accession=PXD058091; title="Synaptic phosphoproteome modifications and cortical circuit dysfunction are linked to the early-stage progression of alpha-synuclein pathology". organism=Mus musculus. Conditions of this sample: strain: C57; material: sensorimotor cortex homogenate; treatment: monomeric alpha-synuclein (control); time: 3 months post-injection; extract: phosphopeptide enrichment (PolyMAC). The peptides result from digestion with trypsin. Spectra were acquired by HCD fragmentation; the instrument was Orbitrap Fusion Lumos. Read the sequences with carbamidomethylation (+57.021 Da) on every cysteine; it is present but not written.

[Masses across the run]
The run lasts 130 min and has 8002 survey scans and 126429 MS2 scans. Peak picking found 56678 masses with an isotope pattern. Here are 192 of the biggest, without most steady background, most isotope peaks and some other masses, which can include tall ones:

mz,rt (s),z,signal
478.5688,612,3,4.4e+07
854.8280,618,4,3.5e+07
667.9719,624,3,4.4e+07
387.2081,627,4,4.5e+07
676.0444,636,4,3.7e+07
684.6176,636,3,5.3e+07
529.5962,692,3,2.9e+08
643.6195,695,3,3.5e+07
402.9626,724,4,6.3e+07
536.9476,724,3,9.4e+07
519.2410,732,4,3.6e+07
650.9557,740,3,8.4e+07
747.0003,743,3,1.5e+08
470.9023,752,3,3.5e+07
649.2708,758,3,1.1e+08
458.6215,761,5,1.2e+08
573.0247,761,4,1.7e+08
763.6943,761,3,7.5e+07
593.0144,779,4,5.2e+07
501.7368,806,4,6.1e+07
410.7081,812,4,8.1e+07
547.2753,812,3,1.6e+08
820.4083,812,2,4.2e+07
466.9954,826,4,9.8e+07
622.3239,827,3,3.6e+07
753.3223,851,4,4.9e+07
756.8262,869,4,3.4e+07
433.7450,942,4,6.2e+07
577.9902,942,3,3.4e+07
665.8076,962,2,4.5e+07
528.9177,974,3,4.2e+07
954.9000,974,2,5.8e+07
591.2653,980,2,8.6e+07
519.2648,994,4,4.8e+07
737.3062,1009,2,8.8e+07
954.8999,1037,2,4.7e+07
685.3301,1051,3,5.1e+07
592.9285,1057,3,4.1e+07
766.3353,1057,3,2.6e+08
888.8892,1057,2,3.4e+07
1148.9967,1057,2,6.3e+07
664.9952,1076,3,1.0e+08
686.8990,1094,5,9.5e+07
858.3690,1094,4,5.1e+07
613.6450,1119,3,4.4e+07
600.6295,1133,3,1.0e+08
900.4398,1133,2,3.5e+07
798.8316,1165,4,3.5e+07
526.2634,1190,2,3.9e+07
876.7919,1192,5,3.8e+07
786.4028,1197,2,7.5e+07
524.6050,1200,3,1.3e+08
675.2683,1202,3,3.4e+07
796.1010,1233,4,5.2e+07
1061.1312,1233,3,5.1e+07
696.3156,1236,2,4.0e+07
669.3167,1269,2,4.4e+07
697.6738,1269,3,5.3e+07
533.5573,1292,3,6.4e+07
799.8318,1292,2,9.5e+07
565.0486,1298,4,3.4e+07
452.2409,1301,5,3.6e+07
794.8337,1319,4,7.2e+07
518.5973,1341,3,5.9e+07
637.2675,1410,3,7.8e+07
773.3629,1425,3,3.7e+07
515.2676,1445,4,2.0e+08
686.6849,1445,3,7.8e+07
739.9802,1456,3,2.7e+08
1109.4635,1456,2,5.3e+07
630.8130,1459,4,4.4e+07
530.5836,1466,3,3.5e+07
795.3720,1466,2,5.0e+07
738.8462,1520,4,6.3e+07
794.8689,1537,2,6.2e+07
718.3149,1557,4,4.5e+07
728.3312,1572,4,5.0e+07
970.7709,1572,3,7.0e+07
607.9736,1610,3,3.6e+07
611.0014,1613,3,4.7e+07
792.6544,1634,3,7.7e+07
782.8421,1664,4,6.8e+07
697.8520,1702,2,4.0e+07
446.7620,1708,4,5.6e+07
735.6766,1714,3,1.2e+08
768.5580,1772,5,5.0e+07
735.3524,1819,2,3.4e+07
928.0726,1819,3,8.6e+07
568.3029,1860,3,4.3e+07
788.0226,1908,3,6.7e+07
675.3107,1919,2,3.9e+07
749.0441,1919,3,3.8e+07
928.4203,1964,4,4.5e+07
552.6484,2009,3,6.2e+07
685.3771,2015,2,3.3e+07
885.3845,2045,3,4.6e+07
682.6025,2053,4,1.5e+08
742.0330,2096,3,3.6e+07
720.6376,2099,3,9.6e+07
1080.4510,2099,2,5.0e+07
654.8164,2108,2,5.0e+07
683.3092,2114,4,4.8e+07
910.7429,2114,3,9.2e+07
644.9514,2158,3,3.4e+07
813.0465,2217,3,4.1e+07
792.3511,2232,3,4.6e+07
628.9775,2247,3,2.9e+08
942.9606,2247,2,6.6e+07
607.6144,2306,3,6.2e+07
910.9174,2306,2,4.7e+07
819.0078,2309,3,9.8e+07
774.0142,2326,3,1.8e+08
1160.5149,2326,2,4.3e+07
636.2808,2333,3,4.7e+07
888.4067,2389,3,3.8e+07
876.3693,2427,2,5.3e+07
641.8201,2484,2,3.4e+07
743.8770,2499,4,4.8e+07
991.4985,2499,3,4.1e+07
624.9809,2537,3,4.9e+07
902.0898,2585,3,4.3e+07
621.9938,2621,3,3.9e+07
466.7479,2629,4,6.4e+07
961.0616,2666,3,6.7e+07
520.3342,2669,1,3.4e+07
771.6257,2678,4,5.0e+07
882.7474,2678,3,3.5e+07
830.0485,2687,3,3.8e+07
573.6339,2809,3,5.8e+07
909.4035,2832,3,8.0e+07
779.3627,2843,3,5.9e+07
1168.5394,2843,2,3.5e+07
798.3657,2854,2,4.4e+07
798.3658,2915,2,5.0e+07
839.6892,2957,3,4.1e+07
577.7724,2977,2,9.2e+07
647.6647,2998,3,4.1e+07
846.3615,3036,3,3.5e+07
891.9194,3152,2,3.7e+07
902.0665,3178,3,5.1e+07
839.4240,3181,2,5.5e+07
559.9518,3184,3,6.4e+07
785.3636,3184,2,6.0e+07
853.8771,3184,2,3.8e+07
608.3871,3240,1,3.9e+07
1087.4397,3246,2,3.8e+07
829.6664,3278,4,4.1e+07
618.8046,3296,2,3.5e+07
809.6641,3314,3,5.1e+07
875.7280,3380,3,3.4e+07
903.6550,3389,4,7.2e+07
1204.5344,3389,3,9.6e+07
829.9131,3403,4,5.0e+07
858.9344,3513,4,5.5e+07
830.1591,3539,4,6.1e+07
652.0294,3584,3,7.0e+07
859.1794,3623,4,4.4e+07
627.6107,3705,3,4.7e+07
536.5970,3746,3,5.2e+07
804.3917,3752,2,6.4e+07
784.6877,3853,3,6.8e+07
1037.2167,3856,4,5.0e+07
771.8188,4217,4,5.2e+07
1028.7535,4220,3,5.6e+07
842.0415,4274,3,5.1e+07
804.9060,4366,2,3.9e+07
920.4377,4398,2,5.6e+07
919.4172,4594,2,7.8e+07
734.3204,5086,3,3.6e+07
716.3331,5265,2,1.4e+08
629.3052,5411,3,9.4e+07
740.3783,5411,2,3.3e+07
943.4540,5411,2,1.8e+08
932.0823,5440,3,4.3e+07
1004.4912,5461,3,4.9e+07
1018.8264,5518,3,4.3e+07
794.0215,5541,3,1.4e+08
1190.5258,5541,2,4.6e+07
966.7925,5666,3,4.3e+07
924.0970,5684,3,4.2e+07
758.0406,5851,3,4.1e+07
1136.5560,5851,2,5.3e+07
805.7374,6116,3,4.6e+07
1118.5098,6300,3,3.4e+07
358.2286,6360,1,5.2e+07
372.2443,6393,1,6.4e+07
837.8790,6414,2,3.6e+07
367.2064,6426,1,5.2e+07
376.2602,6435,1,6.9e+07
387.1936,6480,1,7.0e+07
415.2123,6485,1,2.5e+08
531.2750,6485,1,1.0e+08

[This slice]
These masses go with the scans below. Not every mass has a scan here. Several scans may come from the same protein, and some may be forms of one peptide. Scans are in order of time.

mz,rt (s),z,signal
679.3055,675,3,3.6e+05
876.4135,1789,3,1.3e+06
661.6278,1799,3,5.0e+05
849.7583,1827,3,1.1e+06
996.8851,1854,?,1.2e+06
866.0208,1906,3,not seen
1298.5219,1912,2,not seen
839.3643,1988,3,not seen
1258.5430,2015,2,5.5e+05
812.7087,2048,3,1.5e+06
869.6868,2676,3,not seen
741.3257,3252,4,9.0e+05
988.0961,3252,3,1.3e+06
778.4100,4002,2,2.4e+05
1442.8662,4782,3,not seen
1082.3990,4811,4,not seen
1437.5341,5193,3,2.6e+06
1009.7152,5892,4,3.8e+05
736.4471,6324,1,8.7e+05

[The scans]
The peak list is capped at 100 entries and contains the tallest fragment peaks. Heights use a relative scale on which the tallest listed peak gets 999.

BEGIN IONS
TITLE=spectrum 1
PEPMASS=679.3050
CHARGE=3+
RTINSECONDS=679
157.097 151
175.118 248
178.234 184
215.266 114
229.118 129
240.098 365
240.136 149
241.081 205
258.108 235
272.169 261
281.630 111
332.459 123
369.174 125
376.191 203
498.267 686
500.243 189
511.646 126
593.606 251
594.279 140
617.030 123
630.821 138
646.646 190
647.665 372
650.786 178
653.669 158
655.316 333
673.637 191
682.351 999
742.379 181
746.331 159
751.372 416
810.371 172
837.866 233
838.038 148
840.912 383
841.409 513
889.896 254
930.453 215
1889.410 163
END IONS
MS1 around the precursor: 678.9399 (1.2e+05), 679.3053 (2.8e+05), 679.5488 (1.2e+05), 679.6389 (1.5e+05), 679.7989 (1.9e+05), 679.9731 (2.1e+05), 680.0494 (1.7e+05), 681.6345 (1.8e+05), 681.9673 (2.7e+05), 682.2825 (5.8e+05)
Peak identities: y1 (175.12) | y4 (498.27) | y6 (682.35) | y16^2 (889.90) | y16^3 (593.61) | b2 (258.11) | b11^2 (594.28) | y7-98 (751.37) | y7-98^2 (376.19) | y16-98^2 (840.91) | b2-18 (240.10) | b2-17 (241.08) | parent-98^3 (646.65) | y16-98^2+i (841.41)
Best candidate: EQPSKDTESGKS[Phospho]PSPPER
Estimated confidence: 0.90
Source protein: Chromosome alignment-maintaining phosphoprotein 1 (Champ1, Q8K327)

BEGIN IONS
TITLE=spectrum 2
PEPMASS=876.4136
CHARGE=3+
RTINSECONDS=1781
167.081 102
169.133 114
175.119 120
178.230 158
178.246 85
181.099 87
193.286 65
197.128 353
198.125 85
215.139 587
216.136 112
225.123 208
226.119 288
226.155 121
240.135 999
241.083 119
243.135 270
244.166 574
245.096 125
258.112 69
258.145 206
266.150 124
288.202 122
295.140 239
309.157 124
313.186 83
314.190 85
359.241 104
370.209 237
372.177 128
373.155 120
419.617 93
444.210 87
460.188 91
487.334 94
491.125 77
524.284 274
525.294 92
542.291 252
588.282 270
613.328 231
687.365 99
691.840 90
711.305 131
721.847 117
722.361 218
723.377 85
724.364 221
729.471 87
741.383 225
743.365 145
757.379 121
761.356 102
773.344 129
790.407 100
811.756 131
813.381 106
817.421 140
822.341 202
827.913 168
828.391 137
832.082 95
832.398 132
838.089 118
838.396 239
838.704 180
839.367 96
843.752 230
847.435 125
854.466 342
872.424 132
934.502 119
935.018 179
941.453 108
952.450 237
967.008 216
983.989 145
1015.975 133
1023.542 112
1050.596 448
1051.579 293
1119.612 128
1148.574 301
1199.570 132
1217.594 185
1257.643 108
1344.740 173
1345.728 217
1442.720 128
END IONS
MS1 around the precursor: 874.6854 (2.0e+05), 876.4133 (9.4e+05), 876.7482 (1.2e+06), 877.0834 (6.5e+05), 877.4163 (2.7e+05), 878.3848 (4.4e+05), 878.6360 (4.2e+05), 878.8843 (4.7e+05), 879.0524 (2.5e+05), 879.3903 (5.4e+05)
Peak identities: y2 (244.17) | y7 (711.31) | y8 (839.37) | y9 (952.45) | y11 (1148.57) | b2 (243.14) | b3 (372.18) | b7 (872.42) | b14^2 (838.40) | y2-18 (226.16) | y3-98 (313.19) | y4-98 (370.21) | y6-98 (542.29) | y7-98 (613.33) | y8-17 (822.34) | y11-98 (1050.60) | y12-98 (1217.59) | y14-98 (1442.72) | b2-18 (225.12) | a2 (215.14) | parent-98^3 (843.75) | internal PM[Oxidation]Q (373.16) | internal PM[Oxidation]QS (460.19) | internal PM[Oxidation]QSK (588.28)
Best candidate: ELEKPM[Oxidation]QSKPQS[Phospho]PVIQATAGS[Phospho]PK
Estimated confidence: 0.98
Source protein: Brefeldin A-inhibited guanine nucleotide-exchange protein 2 (Arfgef2, A2A5R2)

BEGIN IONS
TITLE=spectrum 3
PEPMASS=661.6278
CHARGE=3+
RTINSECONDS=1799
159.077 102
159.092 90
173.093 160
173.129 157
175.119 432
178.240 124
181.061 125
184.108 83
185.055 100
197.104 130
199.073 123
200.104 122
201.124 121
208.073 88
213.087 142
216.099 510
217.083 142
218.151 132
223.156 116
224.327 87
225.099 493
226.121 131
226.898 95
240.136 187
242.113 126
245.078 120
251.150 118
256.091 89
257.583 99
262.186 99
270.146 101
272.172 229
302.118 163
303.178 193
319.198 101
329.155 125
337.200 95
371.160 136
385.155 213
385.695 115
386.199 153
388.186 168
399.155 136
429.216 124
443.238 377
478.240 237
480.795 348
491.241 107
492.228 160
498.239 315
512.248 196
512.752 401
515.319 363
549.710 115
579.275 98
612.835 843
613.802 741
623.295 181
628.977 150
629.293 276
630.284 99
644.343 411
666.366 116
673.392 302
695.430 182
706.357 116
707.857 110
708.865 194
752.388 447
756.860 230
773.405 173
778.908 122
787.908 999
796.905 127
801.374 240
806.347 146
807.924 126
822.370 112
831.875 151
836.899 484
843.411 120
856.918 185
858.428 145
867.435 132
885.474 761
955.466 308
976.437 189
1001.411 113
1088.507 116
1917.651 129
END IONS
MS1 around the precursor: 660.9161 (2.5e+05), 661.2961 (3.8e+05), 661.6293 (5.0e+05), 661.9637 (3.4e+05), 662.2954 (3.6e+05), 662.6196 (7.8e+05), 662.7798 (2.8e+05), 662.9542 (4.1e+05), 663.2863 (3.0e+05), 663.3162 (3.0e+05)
Peak identities: y2 (218.15) | y3 (319.20) | y5 (515.32) | y7 (673.39) | y7^2 (337.20) | y9 (885.47) | y9^2 (443.24) | b3^2 (217.08) | b9^2 (549.71) | y2-17 (201.12) | y8-17^2 (386.20) | parent-98^3 (628.98)
Best candidate: KS[Phospho]HSS[Phospho]PSLNPDASPVTAK
Estimated confidence: 0.25
Other contenders: KSHSS[Phospho]PS[Phospho]LNPDASPVTAK (0.20); KSHS[Phospho]S[Phospho]PSLNPDASPVTAK (0.15); KS[Phospho]HSSPS[Phospho]LNPDASPVTAK (0.10); none of these (0.30)
Same sequence; the site is what is uncertain.
Source protein: PH and SEC7 domain-containing protein 3 (Psd3, Q2PFD7), if the peptide is right

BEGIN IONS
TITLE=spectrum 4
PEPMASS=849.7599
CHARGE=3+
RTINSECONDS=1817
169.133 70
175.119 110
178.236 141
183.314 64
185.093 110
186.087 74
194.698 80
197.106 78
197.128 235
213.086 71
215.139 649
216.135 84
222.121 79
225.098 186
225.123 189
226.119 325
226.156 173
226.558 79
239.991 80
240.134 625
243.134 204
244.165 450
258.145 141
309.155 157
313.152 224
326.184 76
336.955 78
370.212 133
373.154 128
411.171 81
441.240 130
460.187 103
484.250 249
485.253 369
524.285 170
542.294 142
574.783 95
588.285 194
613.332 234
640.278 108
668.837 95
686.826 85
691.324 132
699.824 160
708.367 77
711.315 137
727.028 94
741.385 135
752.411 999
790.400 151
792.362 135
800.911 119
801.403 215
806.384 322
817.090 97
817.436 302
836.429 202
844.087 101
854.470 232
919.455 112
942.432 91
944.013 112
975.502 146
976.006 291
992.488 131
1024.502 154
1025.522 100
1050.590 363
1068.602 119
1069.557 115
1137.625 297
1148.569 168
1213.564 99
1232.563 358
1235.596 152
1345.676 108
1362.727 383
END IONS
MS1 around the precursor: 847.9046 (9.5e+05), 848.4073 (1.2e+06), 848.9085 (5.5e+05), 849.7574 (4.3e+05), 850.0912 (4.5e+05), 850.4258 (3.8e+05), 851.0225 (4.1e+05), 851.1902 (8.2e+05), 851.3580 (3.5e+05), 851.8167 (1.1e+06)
Relative to scan 2, this peptide measures about 79.96 Da lighter. The peaks in common include that scan's b2, y2, y7 and y11.
Peak identities: y2 (244.17) | y3 (411.17) | y6 (640.28) | y7 (711.32) | y11 (1148.57) | y11^2 (574.78) | y12 (1235.60) | y19^2 (1024.50) | b2 (243.13) | y2-18 (226.16) | y4-98 (370.21) | y5-98 (441.24) | y6-98 (542.29) | y7-98 (613.33) | y8-98 (741.39) | y9-98 (854.47) | y11-98 (1050.59) | y12-98 (1137.63) | y13-18 (1345.68) | y14-98 (1362.73) | y19-98^2 (975.50) | b2-18 (225.12) | b8-17 (942.43) | a2 (215.14) | parent-98^3 (817.09) | parent-17^3 (844.09) | internal PQS (313.15) | internal PM[Oxidation]Q (373.15) | internal PM[Oxidation]QS (460.19) | internal PM[Oxidation]QSK (588.29) | y19-98^2+i (976.01)
Best candidate: ELEKPM[Oxidation]QSKPQSPVIQATAGS[Phospho]PK
Estimated confidence: 0.99
Source protein: Brefeldin A-inhibited guanine nucleotide-exchange protein 2 (Arfgef2, A2A5R2)

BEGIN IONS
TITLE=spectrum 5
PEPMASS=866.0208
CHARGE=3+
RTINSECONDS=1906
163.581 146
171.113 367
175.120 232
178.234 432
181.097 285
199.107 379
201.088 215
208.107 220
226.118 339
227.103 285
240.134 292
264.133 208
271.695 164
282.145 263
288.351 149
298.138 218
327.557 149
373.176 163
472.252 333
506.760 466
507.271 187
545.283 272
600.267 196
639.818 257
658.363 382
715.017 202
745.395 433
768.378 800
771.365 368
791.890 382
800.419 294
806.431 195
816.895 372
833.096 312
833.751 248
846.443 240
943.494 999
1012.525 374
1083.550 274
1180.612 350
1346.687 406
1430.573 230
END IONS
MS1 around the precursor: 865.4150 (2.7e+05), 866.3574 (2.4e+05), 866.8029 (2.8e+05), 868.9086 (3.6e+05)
Peak identities: y1 (175.12) | y5 (545.28) | y6 (658.36) | y7 (745.40) | y8 (846.44) | y9 (943.49) | y9^2 (472.25) | b3 (240.13) | y10-98 (1012.53) | y10-98^2 (506.76) | y11-98 (1083.55) | y12-98 (1180.61) | y15-18^2 (771.37) | internal SPP-18 (264.13) | internal SPP (282.15)
Best candidate: AAPT[Phospho]TS[Phospho]SSSSPPSPAS[Phospho]PTSLNQGAR
Estimated confidence: 0.40
Other contenders: AAPTT[Phospho]S[Phospho]SSSSPPSPAS[Phospho]PTSLNQGAR (0.30); AAPT[Phospho]T[Phospho]SSSSSPPSPAS[Phospho]PTSLNQGAR (0.20)
Same sequence; the site is what is uncertain.
Source protein: Sickle tail protein (Skt, A2AQ25)

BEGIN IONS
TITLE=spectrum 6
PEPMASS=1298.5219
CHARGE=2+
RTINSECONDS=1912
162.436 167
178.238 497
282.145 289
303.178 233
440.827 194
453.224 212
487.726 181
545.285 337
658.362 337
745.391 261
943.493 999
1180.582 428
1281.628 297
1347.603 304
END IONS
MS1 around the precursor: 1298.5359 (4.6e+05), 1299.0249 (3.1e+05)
Peak identities: y3 (303.18) | y5 (545.29) | y6 (658.36) | y7 (745.39) | y9 (943.49) | y13-18 (1347.60) | internal SPP (282.15)
Best candidate: AAPTT[Phospho]S[Phospho]SSSSPPSPAS[Phospho]PTSLNQGAR
Estimated confidence: 0.10
Other contenders: AAPT[Phospho]TS[Phospho]SSSSPPSPAS[Phospho]PTSLNQGAR (0.10); AAPT[Phospho]T[Phospho]SSSSSPPSPAS[Phospho]PTSLNQGAR (0.05); none of these (0.75)
Same sequence; the site is what is uncertain.
Source protein: Sickle tail protein (Skt, A2AQ25), if the peptide is right

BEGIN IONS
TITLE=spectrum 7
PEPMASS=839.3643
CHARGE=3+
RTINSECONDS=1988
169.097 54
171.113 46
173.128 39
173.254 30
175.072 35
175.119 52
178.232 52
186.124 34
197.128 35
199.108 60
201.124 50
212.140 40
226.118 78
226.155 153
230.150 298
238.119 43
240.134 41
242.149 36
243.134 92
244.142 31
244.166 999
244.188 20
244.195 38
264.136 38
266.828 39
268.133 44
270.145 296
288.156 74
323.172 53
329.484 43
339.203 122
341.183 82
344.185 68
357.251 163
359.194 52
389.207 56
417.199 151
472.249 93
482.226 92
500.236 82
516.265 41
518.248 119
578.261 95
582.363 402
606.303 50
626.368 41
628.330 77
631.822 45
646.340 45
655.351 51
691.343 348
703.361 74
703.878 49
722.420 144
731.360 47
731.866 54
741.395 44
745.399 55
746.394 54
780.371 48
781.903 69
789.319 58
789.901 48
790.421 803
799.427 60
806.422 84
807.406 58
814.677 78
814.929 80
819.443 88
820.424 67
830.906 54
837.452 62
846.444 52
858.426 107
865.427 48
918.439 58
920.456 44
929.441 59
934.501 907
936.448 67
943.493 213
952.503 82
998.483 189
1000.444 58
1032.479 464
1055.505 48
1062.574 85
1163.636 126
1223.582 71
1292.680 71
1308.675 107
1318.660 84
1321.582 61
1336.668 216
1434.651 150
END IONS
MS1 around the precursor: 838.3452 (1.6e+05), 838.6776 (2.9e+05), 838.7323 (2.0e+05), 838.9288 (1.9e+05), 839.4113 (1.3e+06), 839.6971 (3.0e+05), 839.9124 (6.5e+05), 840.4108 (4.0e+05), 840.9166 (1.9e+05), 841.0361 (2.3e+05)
Peak identities: y1 (175.12) | y7 (745.40) | y8 (846.44) | y9 (943.49) | y9^2 (472.25) | y15^2 (780.37) | b3 (240.13) | b4 (341.18) | b4-18 (323.17) | a3 (212.14)
Best candidate: AAPTTSSSSS[Phospho]PPSPAS[Phospho]PTSLNQGAR
Estimated confidence: 0.15
Other contenders: AAPTTSSSSS[Phospho]PPS[Phospho]PASPTSLNQGAR (0.10); AAPTTSS[Phospho]SSSPPSPAS[Phospho]PTSLNQGAR (0.05); AAPTTSSS[Phospho]SSPPSPAS[Phospho]PTSLNQGAR (0.05); none of these (0.65)
Same sequence; the site is what is uncertain.
Source protein: Sickle tail protein (Skt, A2AQ25), if the peptide is right

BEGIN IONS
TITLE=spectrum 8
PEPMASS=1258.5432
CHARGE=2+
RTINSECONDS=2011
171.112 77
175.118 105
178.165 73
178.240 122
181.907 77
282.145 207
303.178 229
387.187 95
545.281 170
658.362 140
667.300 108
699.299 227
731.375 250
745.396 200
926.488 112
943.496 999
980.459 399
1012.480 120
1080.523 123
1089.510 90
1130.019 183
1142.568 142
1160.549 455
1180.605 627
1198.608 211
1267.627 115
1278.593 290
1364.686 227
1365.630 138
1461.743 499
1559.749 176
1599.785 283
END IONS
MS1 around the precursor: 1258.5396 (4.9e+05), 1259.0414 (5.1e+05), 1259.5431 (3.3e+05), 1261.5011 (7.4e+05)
Peak identities: y1 (175.12) | y3 (303.18) | y5 (545.28) | y6 (658.36) | y7 (745.40) | y9 (943.50) | y12 (1278.59) | y13 (1365.63) | y15 (1559.75) | y12-98 (1180.61) | y13-98 (1267.63) | y14-98 (1364.69) | y15-98 (1461.74) | y15-98^2 (731.38) | internal PPS (282.15) | internal PTTS (387.19)
Best candidate: AAPTTSSSSS[Phospho]PPSPAS[Phospho]PTSLNQGAR
Estimated confidence: 0.35
Other contenders: AAPTTS[Phospho]SSSSPPSPAS[Phospho]PTSLNQGAR (0.10); AAPTTSS[Phospho]SSSPPSPAS[Phospho]PTSLNQGAR (0.10); AAPTTSSS[Phospho]SSPPSPAS[Phospho]PTSLNQGAR (0.10); none of these (0.35)
Same sequence; the site is what is uncertain.
Source protein: Sickle tail protein (Skt, A2AQ25), if the peptide is right

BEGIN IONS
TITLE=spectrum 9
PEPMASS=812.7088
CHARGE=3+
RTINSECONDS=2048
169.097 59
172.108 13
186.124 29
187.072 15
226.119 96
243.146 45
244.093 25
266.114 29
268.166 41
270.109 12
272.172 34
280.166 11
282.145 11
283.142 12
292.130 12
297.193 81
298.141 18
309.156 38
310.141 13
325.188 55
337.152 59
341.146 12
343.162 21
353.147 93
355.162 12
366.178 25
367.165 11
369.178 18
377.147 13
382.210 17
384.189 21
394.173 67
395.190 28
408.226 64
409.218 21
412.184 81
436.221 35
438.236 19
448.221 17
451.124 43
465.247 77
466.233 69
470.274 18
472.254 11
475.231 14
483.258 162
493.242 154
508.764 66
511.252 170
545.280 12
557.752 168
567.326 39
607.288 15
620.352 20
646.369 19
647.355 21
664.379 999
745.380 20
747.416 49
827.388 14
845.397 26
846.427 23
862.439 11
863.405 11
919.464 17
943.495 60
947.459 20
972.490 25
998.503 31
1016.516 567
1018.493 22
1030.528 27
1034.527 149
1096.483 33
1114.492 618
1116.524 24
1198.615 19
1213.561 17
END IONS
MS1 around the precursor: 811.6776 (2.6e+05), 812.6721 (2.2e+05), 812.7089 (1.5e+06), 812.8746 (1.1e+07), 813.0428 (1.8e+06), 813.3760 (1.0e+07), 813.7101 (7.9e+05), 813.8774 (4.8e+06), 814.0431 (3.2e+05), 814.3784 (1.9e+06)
Peak identities: y5 (545.28) | y9 (943.50) | y9^2 (472.25) | y10 (1030.53) | y12 (1198.62) | b6-18 (511.25)
Best candidate: AAPTTSSSSS[Phospho]PPSPASPTSLNQGAR
Estimated confidence: 0.20
Other contenders: AAPTTSSSSSPPS[Phospho]PASPTSLNQGAR (0.10); AAPTTSSSS[Phospho]SPPSPASPTSLNQGAR (0.05); AAPTTS[Phospho]SSSSPPSPASPTSLNQGAR (0.05); none of these (0.60)
Same sequence; the site is what is uncertain.
Source protein: Sickle tail protein (Skt, A2AQ25), if the peptide is right

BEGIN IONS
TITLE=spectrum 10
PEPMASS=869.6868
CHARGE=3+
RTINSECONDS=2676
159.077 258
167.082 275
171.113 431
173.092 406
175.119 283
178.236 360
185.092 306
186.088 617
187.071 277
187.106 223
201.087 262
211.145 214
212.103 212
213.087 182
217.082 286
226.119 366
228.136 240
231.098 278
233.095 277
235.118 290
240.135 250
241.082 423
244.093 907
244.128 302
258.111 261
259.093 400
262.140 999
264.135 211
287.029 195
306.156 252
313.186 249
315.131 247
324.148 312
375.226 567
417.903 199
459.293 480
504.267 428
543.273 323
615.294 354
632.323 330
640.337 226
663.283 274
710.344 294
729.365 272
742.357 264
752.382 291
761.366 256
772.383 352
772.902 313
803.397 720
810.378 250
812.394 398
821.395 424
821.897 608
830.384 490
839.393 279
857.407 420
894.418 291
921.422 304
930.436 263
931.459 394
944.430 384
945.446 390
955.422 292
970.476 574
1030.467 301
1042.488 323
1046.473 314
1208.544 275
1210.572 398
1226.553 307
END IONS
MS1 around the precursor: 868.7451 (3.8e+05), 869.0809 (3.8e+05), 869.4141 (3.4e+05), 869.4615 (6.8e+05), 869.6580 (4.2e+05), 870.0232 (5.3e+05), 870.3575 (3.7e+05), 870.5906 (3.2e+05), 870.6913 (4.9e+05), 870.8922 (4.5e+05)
Peak identities: y2 (262.14) | y3 (375.23) | y4 (504.27) | y5 (632.32) | y6 (761.37) | b3 (244.09) | b4 (315.13) | b9 (857.41) | b10 (970.48) | y2-18 (244.13) | y5-17 (615.29) | y7-98 (830.38) | y8-98 (944.43) | b8-18 (710.34) | b9-18 (839.39) | internal DAA (258.11)
Best candidate: GDAAGDKLELSEDS[Phospho]PNS[Phospho]EQELDK
Estimated confidence: 0.70
Other contenders: GDAAGDKLELS[Phospho]EDSPNS[Phospho]EQELDK (0.15); GDAAGDKLELS[Phospho]EDS[Phospho]PNSEQELDK (0.10)
Same sequence; the site is what is uncertain.
Source protein: Sickle tail protein (Skt, A2AQ25)

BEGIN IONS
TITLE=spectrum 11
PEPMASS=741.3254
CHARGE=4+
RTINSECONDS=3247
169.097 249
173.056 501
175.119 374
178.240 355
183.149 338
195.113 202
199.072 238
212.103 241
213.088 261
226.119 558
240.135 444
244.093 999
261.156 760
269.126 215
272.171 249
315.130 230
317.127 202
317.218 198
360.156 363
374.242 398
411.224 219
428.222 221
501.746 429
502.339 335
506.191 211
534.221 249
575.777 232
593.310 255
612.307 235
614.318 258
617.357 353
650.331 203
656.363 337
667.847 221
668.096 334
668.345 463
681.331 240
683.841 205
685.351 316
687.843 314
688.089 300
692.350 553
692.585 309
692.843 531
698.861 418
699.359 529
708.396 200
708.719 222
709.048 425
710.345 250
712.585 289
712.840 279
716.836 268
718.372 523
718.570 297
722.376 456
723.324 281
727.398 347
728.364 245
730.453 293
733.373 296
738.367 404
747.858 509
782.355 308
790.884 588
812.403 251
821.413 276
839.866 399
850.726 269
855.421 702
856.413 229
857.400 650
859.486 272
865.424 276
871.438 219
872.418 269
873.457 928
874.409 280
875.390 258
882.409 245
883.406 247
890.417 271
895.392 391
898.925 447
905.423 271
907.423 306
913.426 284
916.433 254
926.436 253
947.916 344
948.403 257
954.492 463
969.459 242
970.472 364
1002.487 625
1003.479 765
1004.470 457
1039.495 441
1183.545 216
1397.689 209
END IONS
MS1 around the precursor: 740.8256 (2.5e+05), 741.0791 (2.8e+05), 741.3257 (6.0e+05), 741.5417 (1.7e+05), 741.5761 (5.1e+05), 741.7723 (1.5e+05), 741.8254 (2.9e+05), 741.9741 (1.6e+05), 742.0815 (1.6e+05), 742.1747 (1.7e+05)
Peak identities: y3 (261.16) | y4 (374.24) | y5 (502.34) | y6 (617.36) | y7 (730.45) | y8 (859.49) | y13^2 (747.86) | b2 (173.06) | b3 (244.09) | b4 (315.13) | b8 (728.36) | b9 (857.40) | b10 (970.47) | y11-98^2 (593.31) | y12-98^2 (650.33) | y13-98^2 (698.86) | y14-98^2 (782.36) | y15-98^2 (839.87) | y17-98^2 (947.92) | b8-18 (710.35) | b11-18 (1039.50) | parent-98^4 (716.84) | y13-98^2+i (699.36)
Best candidate: GDAAGDKLELSEDS[Phospho]PNS[Phospho]EQELDKIGGK
Estimated confidence: 0.99
Source protein: Sickle tail protein (Skt, A2AQ25)

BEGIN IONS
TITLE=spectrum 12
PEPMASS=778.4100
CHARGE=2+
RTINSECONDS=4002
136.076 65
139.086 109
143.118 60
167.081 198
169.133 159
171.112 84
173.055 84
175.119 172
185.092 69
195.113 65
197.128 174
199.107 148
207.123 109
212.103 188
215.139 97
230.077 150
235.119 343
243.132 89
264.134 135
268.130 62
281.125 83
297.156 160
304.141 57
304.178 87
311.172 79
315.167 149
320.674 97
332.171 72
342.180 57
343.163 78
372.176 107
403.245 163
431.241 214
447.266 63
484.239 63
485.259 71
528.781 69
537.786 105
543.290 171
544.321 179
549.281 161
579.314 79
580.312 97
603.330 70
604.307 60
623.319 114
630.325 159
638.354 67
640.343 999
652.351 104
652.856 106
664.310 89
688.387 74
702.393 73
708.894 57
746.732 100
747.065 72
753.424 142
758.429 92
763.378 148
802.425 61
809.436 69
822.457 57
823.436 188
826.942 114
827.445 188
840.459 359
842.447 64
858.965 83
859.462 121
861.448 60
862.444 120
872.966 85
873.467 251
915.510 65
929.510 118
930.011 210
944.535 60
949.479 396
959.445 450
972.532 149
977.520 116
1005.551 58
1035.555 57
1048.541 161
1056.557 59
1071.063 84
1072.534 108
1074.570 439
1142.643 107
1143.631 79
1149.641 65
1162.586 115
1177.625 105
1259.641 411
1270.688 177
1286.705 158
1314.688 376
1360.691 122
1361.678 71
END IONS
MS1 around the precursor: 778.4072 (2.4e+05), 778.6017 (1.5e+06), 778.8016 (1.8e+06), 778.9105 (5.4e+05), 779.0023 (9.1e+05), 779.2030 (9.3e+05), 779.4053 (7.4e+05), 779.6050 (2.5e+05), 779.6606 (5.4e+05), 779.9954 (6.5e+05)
Peak identities: y1 (175.12) | y5 (543.29) | y6 (640.34) | y7 (753.42) | y8 (840.46) | y9 (977.52) | y10 (1074.57) | y10^2 (537.79) | y12 (1270.69) | b2 (185.09) | b6 (579.31) | y3-17 (342.18) | y6-17 (623.32) | y8-18 (822.46) | y8-17 (823.44) | y10-18 (1056.56) | y10-18^2 (528.78) | b2-18 (167.08) | b3-18 (268.13) | internal PVPH (431.24)
Best candidate: PSTPVPHSLPPSPSR
Estimated confidence: 0.90
Source protein: Sickle tail protein (Skt, A2AQ25)

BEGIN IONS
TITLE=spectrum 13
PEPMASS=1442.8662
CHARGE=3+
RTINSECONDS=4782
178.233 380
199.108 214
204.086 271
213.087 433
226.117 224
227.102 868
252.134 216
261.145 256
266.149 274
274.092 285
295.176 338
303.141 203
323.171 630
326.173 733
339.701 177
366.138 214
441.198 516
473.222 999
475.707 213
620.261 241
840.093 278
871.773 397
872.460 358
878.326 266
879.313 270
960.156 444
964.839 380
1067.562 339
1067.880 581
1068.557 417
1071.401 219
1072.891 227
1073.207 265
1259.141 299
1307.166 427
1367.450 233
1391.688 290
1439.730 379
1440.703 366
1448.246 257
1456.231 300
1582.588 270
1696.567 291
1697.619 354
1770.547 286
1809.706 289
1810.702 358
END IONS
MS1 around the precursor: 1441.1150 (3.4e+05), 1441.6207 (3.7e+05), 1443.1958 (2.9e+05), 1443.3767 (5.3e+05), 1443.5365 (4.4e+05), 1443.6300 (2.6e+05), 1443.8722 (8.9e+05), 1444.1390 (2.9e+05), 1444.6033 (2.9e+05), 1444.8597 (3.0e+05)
Peak identities: y2 (261.15) | y4 (473.22) | y5 (620.26) | b7 (878.33) | b12 (1367.45) | b15 (1696.57) | b16 (1809.71) | b16+i (1810.70)
Best candidate: FSEMMDHMGGDEDVDLPEVDGADDDSQDS[Phospho]DDEKM[Oxidation]PDLE
Estimated confidence: 0.45
Other contenders: FSEMMDHMGGDEDVDLPEVDGADDDS[Phospho]QDSDDEKM[Oxidation]PDLE (0.15); none of these (0.40)
Same sequence; the site is what is uncertain.
Source protein: Prostaglandin E synthase 3 (Ptges3, Q9R0Q7), if the peptide is right

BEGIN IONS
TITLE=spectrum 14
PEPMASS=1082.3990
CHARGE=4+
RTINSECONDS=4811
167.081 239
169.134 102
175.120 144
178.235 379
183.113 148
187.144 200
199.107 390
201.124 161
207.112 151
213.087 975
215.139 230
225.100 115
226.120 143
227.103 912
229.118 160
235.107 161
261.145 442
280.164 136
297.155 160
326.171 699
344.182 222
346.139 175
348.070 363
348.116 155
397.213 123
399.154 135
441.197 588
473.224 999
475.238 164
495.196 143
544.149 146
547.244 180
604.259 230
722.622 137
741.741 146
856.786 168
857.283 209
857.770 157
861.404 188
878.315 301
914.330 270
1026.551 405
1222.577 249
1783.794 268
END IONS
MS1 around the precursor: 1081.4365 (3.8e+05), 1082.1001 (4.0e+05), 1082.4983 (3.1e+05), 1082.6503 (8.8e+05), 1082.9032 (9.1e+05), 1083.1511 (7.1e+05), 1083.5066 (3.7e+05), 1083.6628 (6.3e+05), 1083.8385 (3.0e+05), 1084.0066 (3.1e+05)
Peak identities: y2 (261.15) | y4 (473.22) | y5 (604.26) | y7 (861.40) | b2 (235.11) | b4 (495.20) | b7 (878.32) | b15^2 (856.79) | b3-18 (346.14) | a2 (207.11) | internal DLP (326.17) | internal PEVD (441.20) | b15^2+i (857.28)
Best candidate: FSEMMDHM[Oxidation]GGDEDVDLPEVDGADDDSQDS[Phospho]DDEKMPDLE
Estimated confidence: 0.35
Other contenders: FSEMMDHM[Oxidation]GGDEDVDLPEVDGADDDS[Phospho]QDSDDEKMPDLE (0.20); none of these (0.45)
Same sequence; the site is what is uncertain.
Source protein: Prostaglandin E synthase 3 (Ptges3, Q9R0Q7), if the peptide is right

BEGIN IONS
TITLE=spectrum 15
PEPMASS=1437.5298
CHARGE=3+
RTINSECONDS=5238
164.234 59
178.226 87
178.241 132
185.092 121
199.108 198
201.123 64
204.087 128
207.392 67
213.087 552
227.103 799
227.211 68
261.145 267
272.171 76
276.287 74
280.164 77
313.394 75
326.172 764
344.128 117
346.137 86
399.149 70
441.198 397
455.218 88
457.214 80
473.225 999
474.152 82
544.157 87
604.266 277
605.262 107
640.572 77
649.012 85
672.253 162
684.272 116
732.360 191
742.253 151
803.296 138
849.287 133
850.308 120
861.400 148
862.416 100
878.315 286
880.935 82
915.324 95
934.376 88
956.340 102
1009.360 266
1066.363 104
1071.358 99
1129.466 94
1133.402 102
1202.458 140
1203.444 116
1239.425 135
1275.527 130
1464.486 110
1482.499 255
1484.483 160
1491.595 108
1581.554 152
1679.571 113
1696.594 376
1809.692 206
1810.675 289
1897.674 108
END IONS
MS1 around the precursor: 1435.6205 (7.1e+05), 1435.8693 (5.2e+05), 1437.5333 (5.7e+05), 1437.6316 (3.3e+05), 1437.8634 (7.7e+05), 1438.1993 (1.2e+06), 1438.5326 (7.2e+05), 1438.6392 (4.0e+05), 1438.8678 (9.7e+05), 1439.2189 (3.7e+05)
Peak identities: y2 (261.15) | y4 (473.23) | y5 (604.27) | y6 (732.36) | y7 (861.40) | b7 (878.32) | b8 (1009.36) | b13 (1482.50) | b14 (1581.55) | b15 (1696.59) | b16 (1809.69) | y4-18 (455.22) | y22-98^2 (1202.46) | b3-18 (346.14) | b13-18 (1464.49) | internal DLP (326.17) | internal MPD (344.13) | internal PEVD (441.20) | internal MPDL (457.21)
Best candidate: FSEMMDHMGGDEDVDLPEVDGADDDSQDS[Phospho]DDEKMPDLE
Estimated confidence: 0.80
Other contenders: FSEMMDHMGGDEDVDLPEVDGADDDS[Phospho]QDSDDEKMPDLE (0.10)
Same sequence; the site is what is uncertain.
Source protein: Prostaglandin E synthase 3 (Ptges3, Q9R0Q7)

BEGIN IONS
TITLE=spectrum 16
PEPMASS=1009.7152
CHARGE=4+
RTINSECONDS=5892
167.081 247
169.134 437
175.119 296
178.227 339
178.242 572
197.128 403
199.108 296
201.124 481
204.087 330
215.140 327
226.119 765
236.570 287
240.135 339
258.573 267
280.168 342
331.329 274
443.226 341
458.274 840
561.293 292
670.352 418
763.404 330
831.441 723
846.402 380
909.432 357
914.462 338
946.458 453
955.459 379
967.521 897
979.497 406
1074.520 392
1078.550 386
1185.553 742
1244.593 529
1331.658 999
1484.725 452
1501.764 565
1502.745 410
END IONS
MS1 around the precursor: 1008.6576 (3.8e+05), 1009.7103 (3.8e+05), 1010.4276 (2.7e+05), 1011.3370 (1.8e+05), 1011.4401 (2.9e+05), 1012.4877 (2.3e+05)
Peak identities: y1 (175.12) | y3 (443.23) | y7 (831.44) | y8 (946.46) | y9 (1074.52) | y12 (1331.66) | y14 (1501.76) | b8 (914.46) | y14-17 (1484.73) | y24-18^2 (1244.59) | a2 (201.12)
Best candidate: LDLEEKEGS[Phospho]LS[Phospho]PASVSSDTLSDLGISGLQDGLAFHMR via the M+1 peak
Estimated confidence: 0.10
Other contenders: LDLEEKEGSLS[Phospho]PASVSSDTLS[Phospho]DLGISGLQDGLAFHMR via the M+1 peak (0.05); LDLEEKEGSLS[Phospho]PAS[Phospho]VSSDTLSDLGISGLQDGLAFHMR via the M+1 peak (0.05); LDLEEKEGSLS[Phospho]PASVS[Phospho]SDTLSDLGISGLQDGLAFHMR via the M+1 peak (0.05); none of these (0.75)
Same sequence; the site is what is uncertain.
Source protein: Acetyl-CoA carboxylase 1 (Acaca, Q5SWU9), if the peptide is right

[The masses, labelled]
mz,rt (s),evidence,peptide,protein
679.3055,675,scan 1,EQPSKDTESGKS[Phospho]PSPPER,Champ1
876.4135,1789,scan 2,ELEKPM[Oxidation]QSKPQS[Phospho]PVIQATAGS[Phospho]PK,Arfgef2
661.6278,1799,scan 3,KS[Phospho]HSS[Phospho]PSLNPDASPVTAK (only a guess),"Psd3, if the peptide is right"
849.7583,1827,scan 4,ELEKPM[Oxidation]QSKPQSPVIQATAGS[Phospho]PK,Arfgef2
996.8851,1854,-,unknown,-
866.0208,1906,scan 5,AAPT[Phospho]TS[Phospho]SSSSPPSPAS[Phospho]PTSLNQGAR (site uncertain),Skt
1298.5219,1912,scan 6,AAPTT[Phospho]S[Phospho]SSSSPPSPAS[Phospho]PTSLNQGAR (only a guess),"Skt, if the peptide is right"
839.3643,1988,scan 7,AAPTTSSSSS[Phospho]PPSPAS[Phospho]PTSLNQGAR (only a guess),"Skt, if the peptide is right"
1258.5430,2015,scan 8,AAPTTSSSSS[Phospho]PPSPAS[Phospho]PTSLNQGAR (only a guess),"Skt, if the peptide is right"
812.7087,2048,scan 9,AAPTTSSSSS[Phospho]PPSPASPTSLNQGAR (only a guess),"Skt, if the peptide is right"
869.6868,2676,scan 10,GDAAGDKLELSEDS[Phospho]PNS[Phospho]EQELDK (site uncertain),Skt
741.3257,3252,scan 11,GDAAGDKLELSEDS[Phospho]PNS[Phospho]EQELDKIGGK,Skt
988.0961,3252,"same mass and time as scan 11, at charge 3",GDAAGDKLELSEDS[Phospho]PNS[Phospho]EQELDKIGGK,Skt
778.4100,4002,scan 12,PSTPVPHSLPPSPSR,Skt
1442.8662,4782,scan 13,FSEMMDHMGGDEDVDLPEVDGADDDSQDS[Phospho]DDEKM[Oxidation]PDLE (only a guess),"Ptges3, if the peptide is right"
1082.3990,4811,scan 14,FSEMMDHM[Oxidation]GGDEDVDLPEVDGADDDSQDS[Phospho]DDEKMPDLE (only a guess),"Ptges3, if the peptide is right"
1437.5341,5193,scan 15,FSEMMDHMGGDEDVDLPEVDGADDDSQDS[Phospho]DDEKMPDLE (site uncertain),Ptges3
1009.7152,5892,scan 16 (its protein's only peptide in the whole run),LDLEEKEGS[Phospho]LS[Phospho]PASVSSDTLSDLGISGLQDGLAFHMR via the M+1 peak (only a guess),"Acaca, if the peptide is right (rests on one peptide)"
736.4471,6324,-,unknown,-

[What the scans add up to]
- Scans 5, 10, 11 and 12: 4 peptides of Sickle tail protein (Skt, A2AQ25). These scans cover residues 315-329, 1022-1048 and 1890-1914 of its 1946 residues. Scans 6, 7, 8 and 9 may belong here too.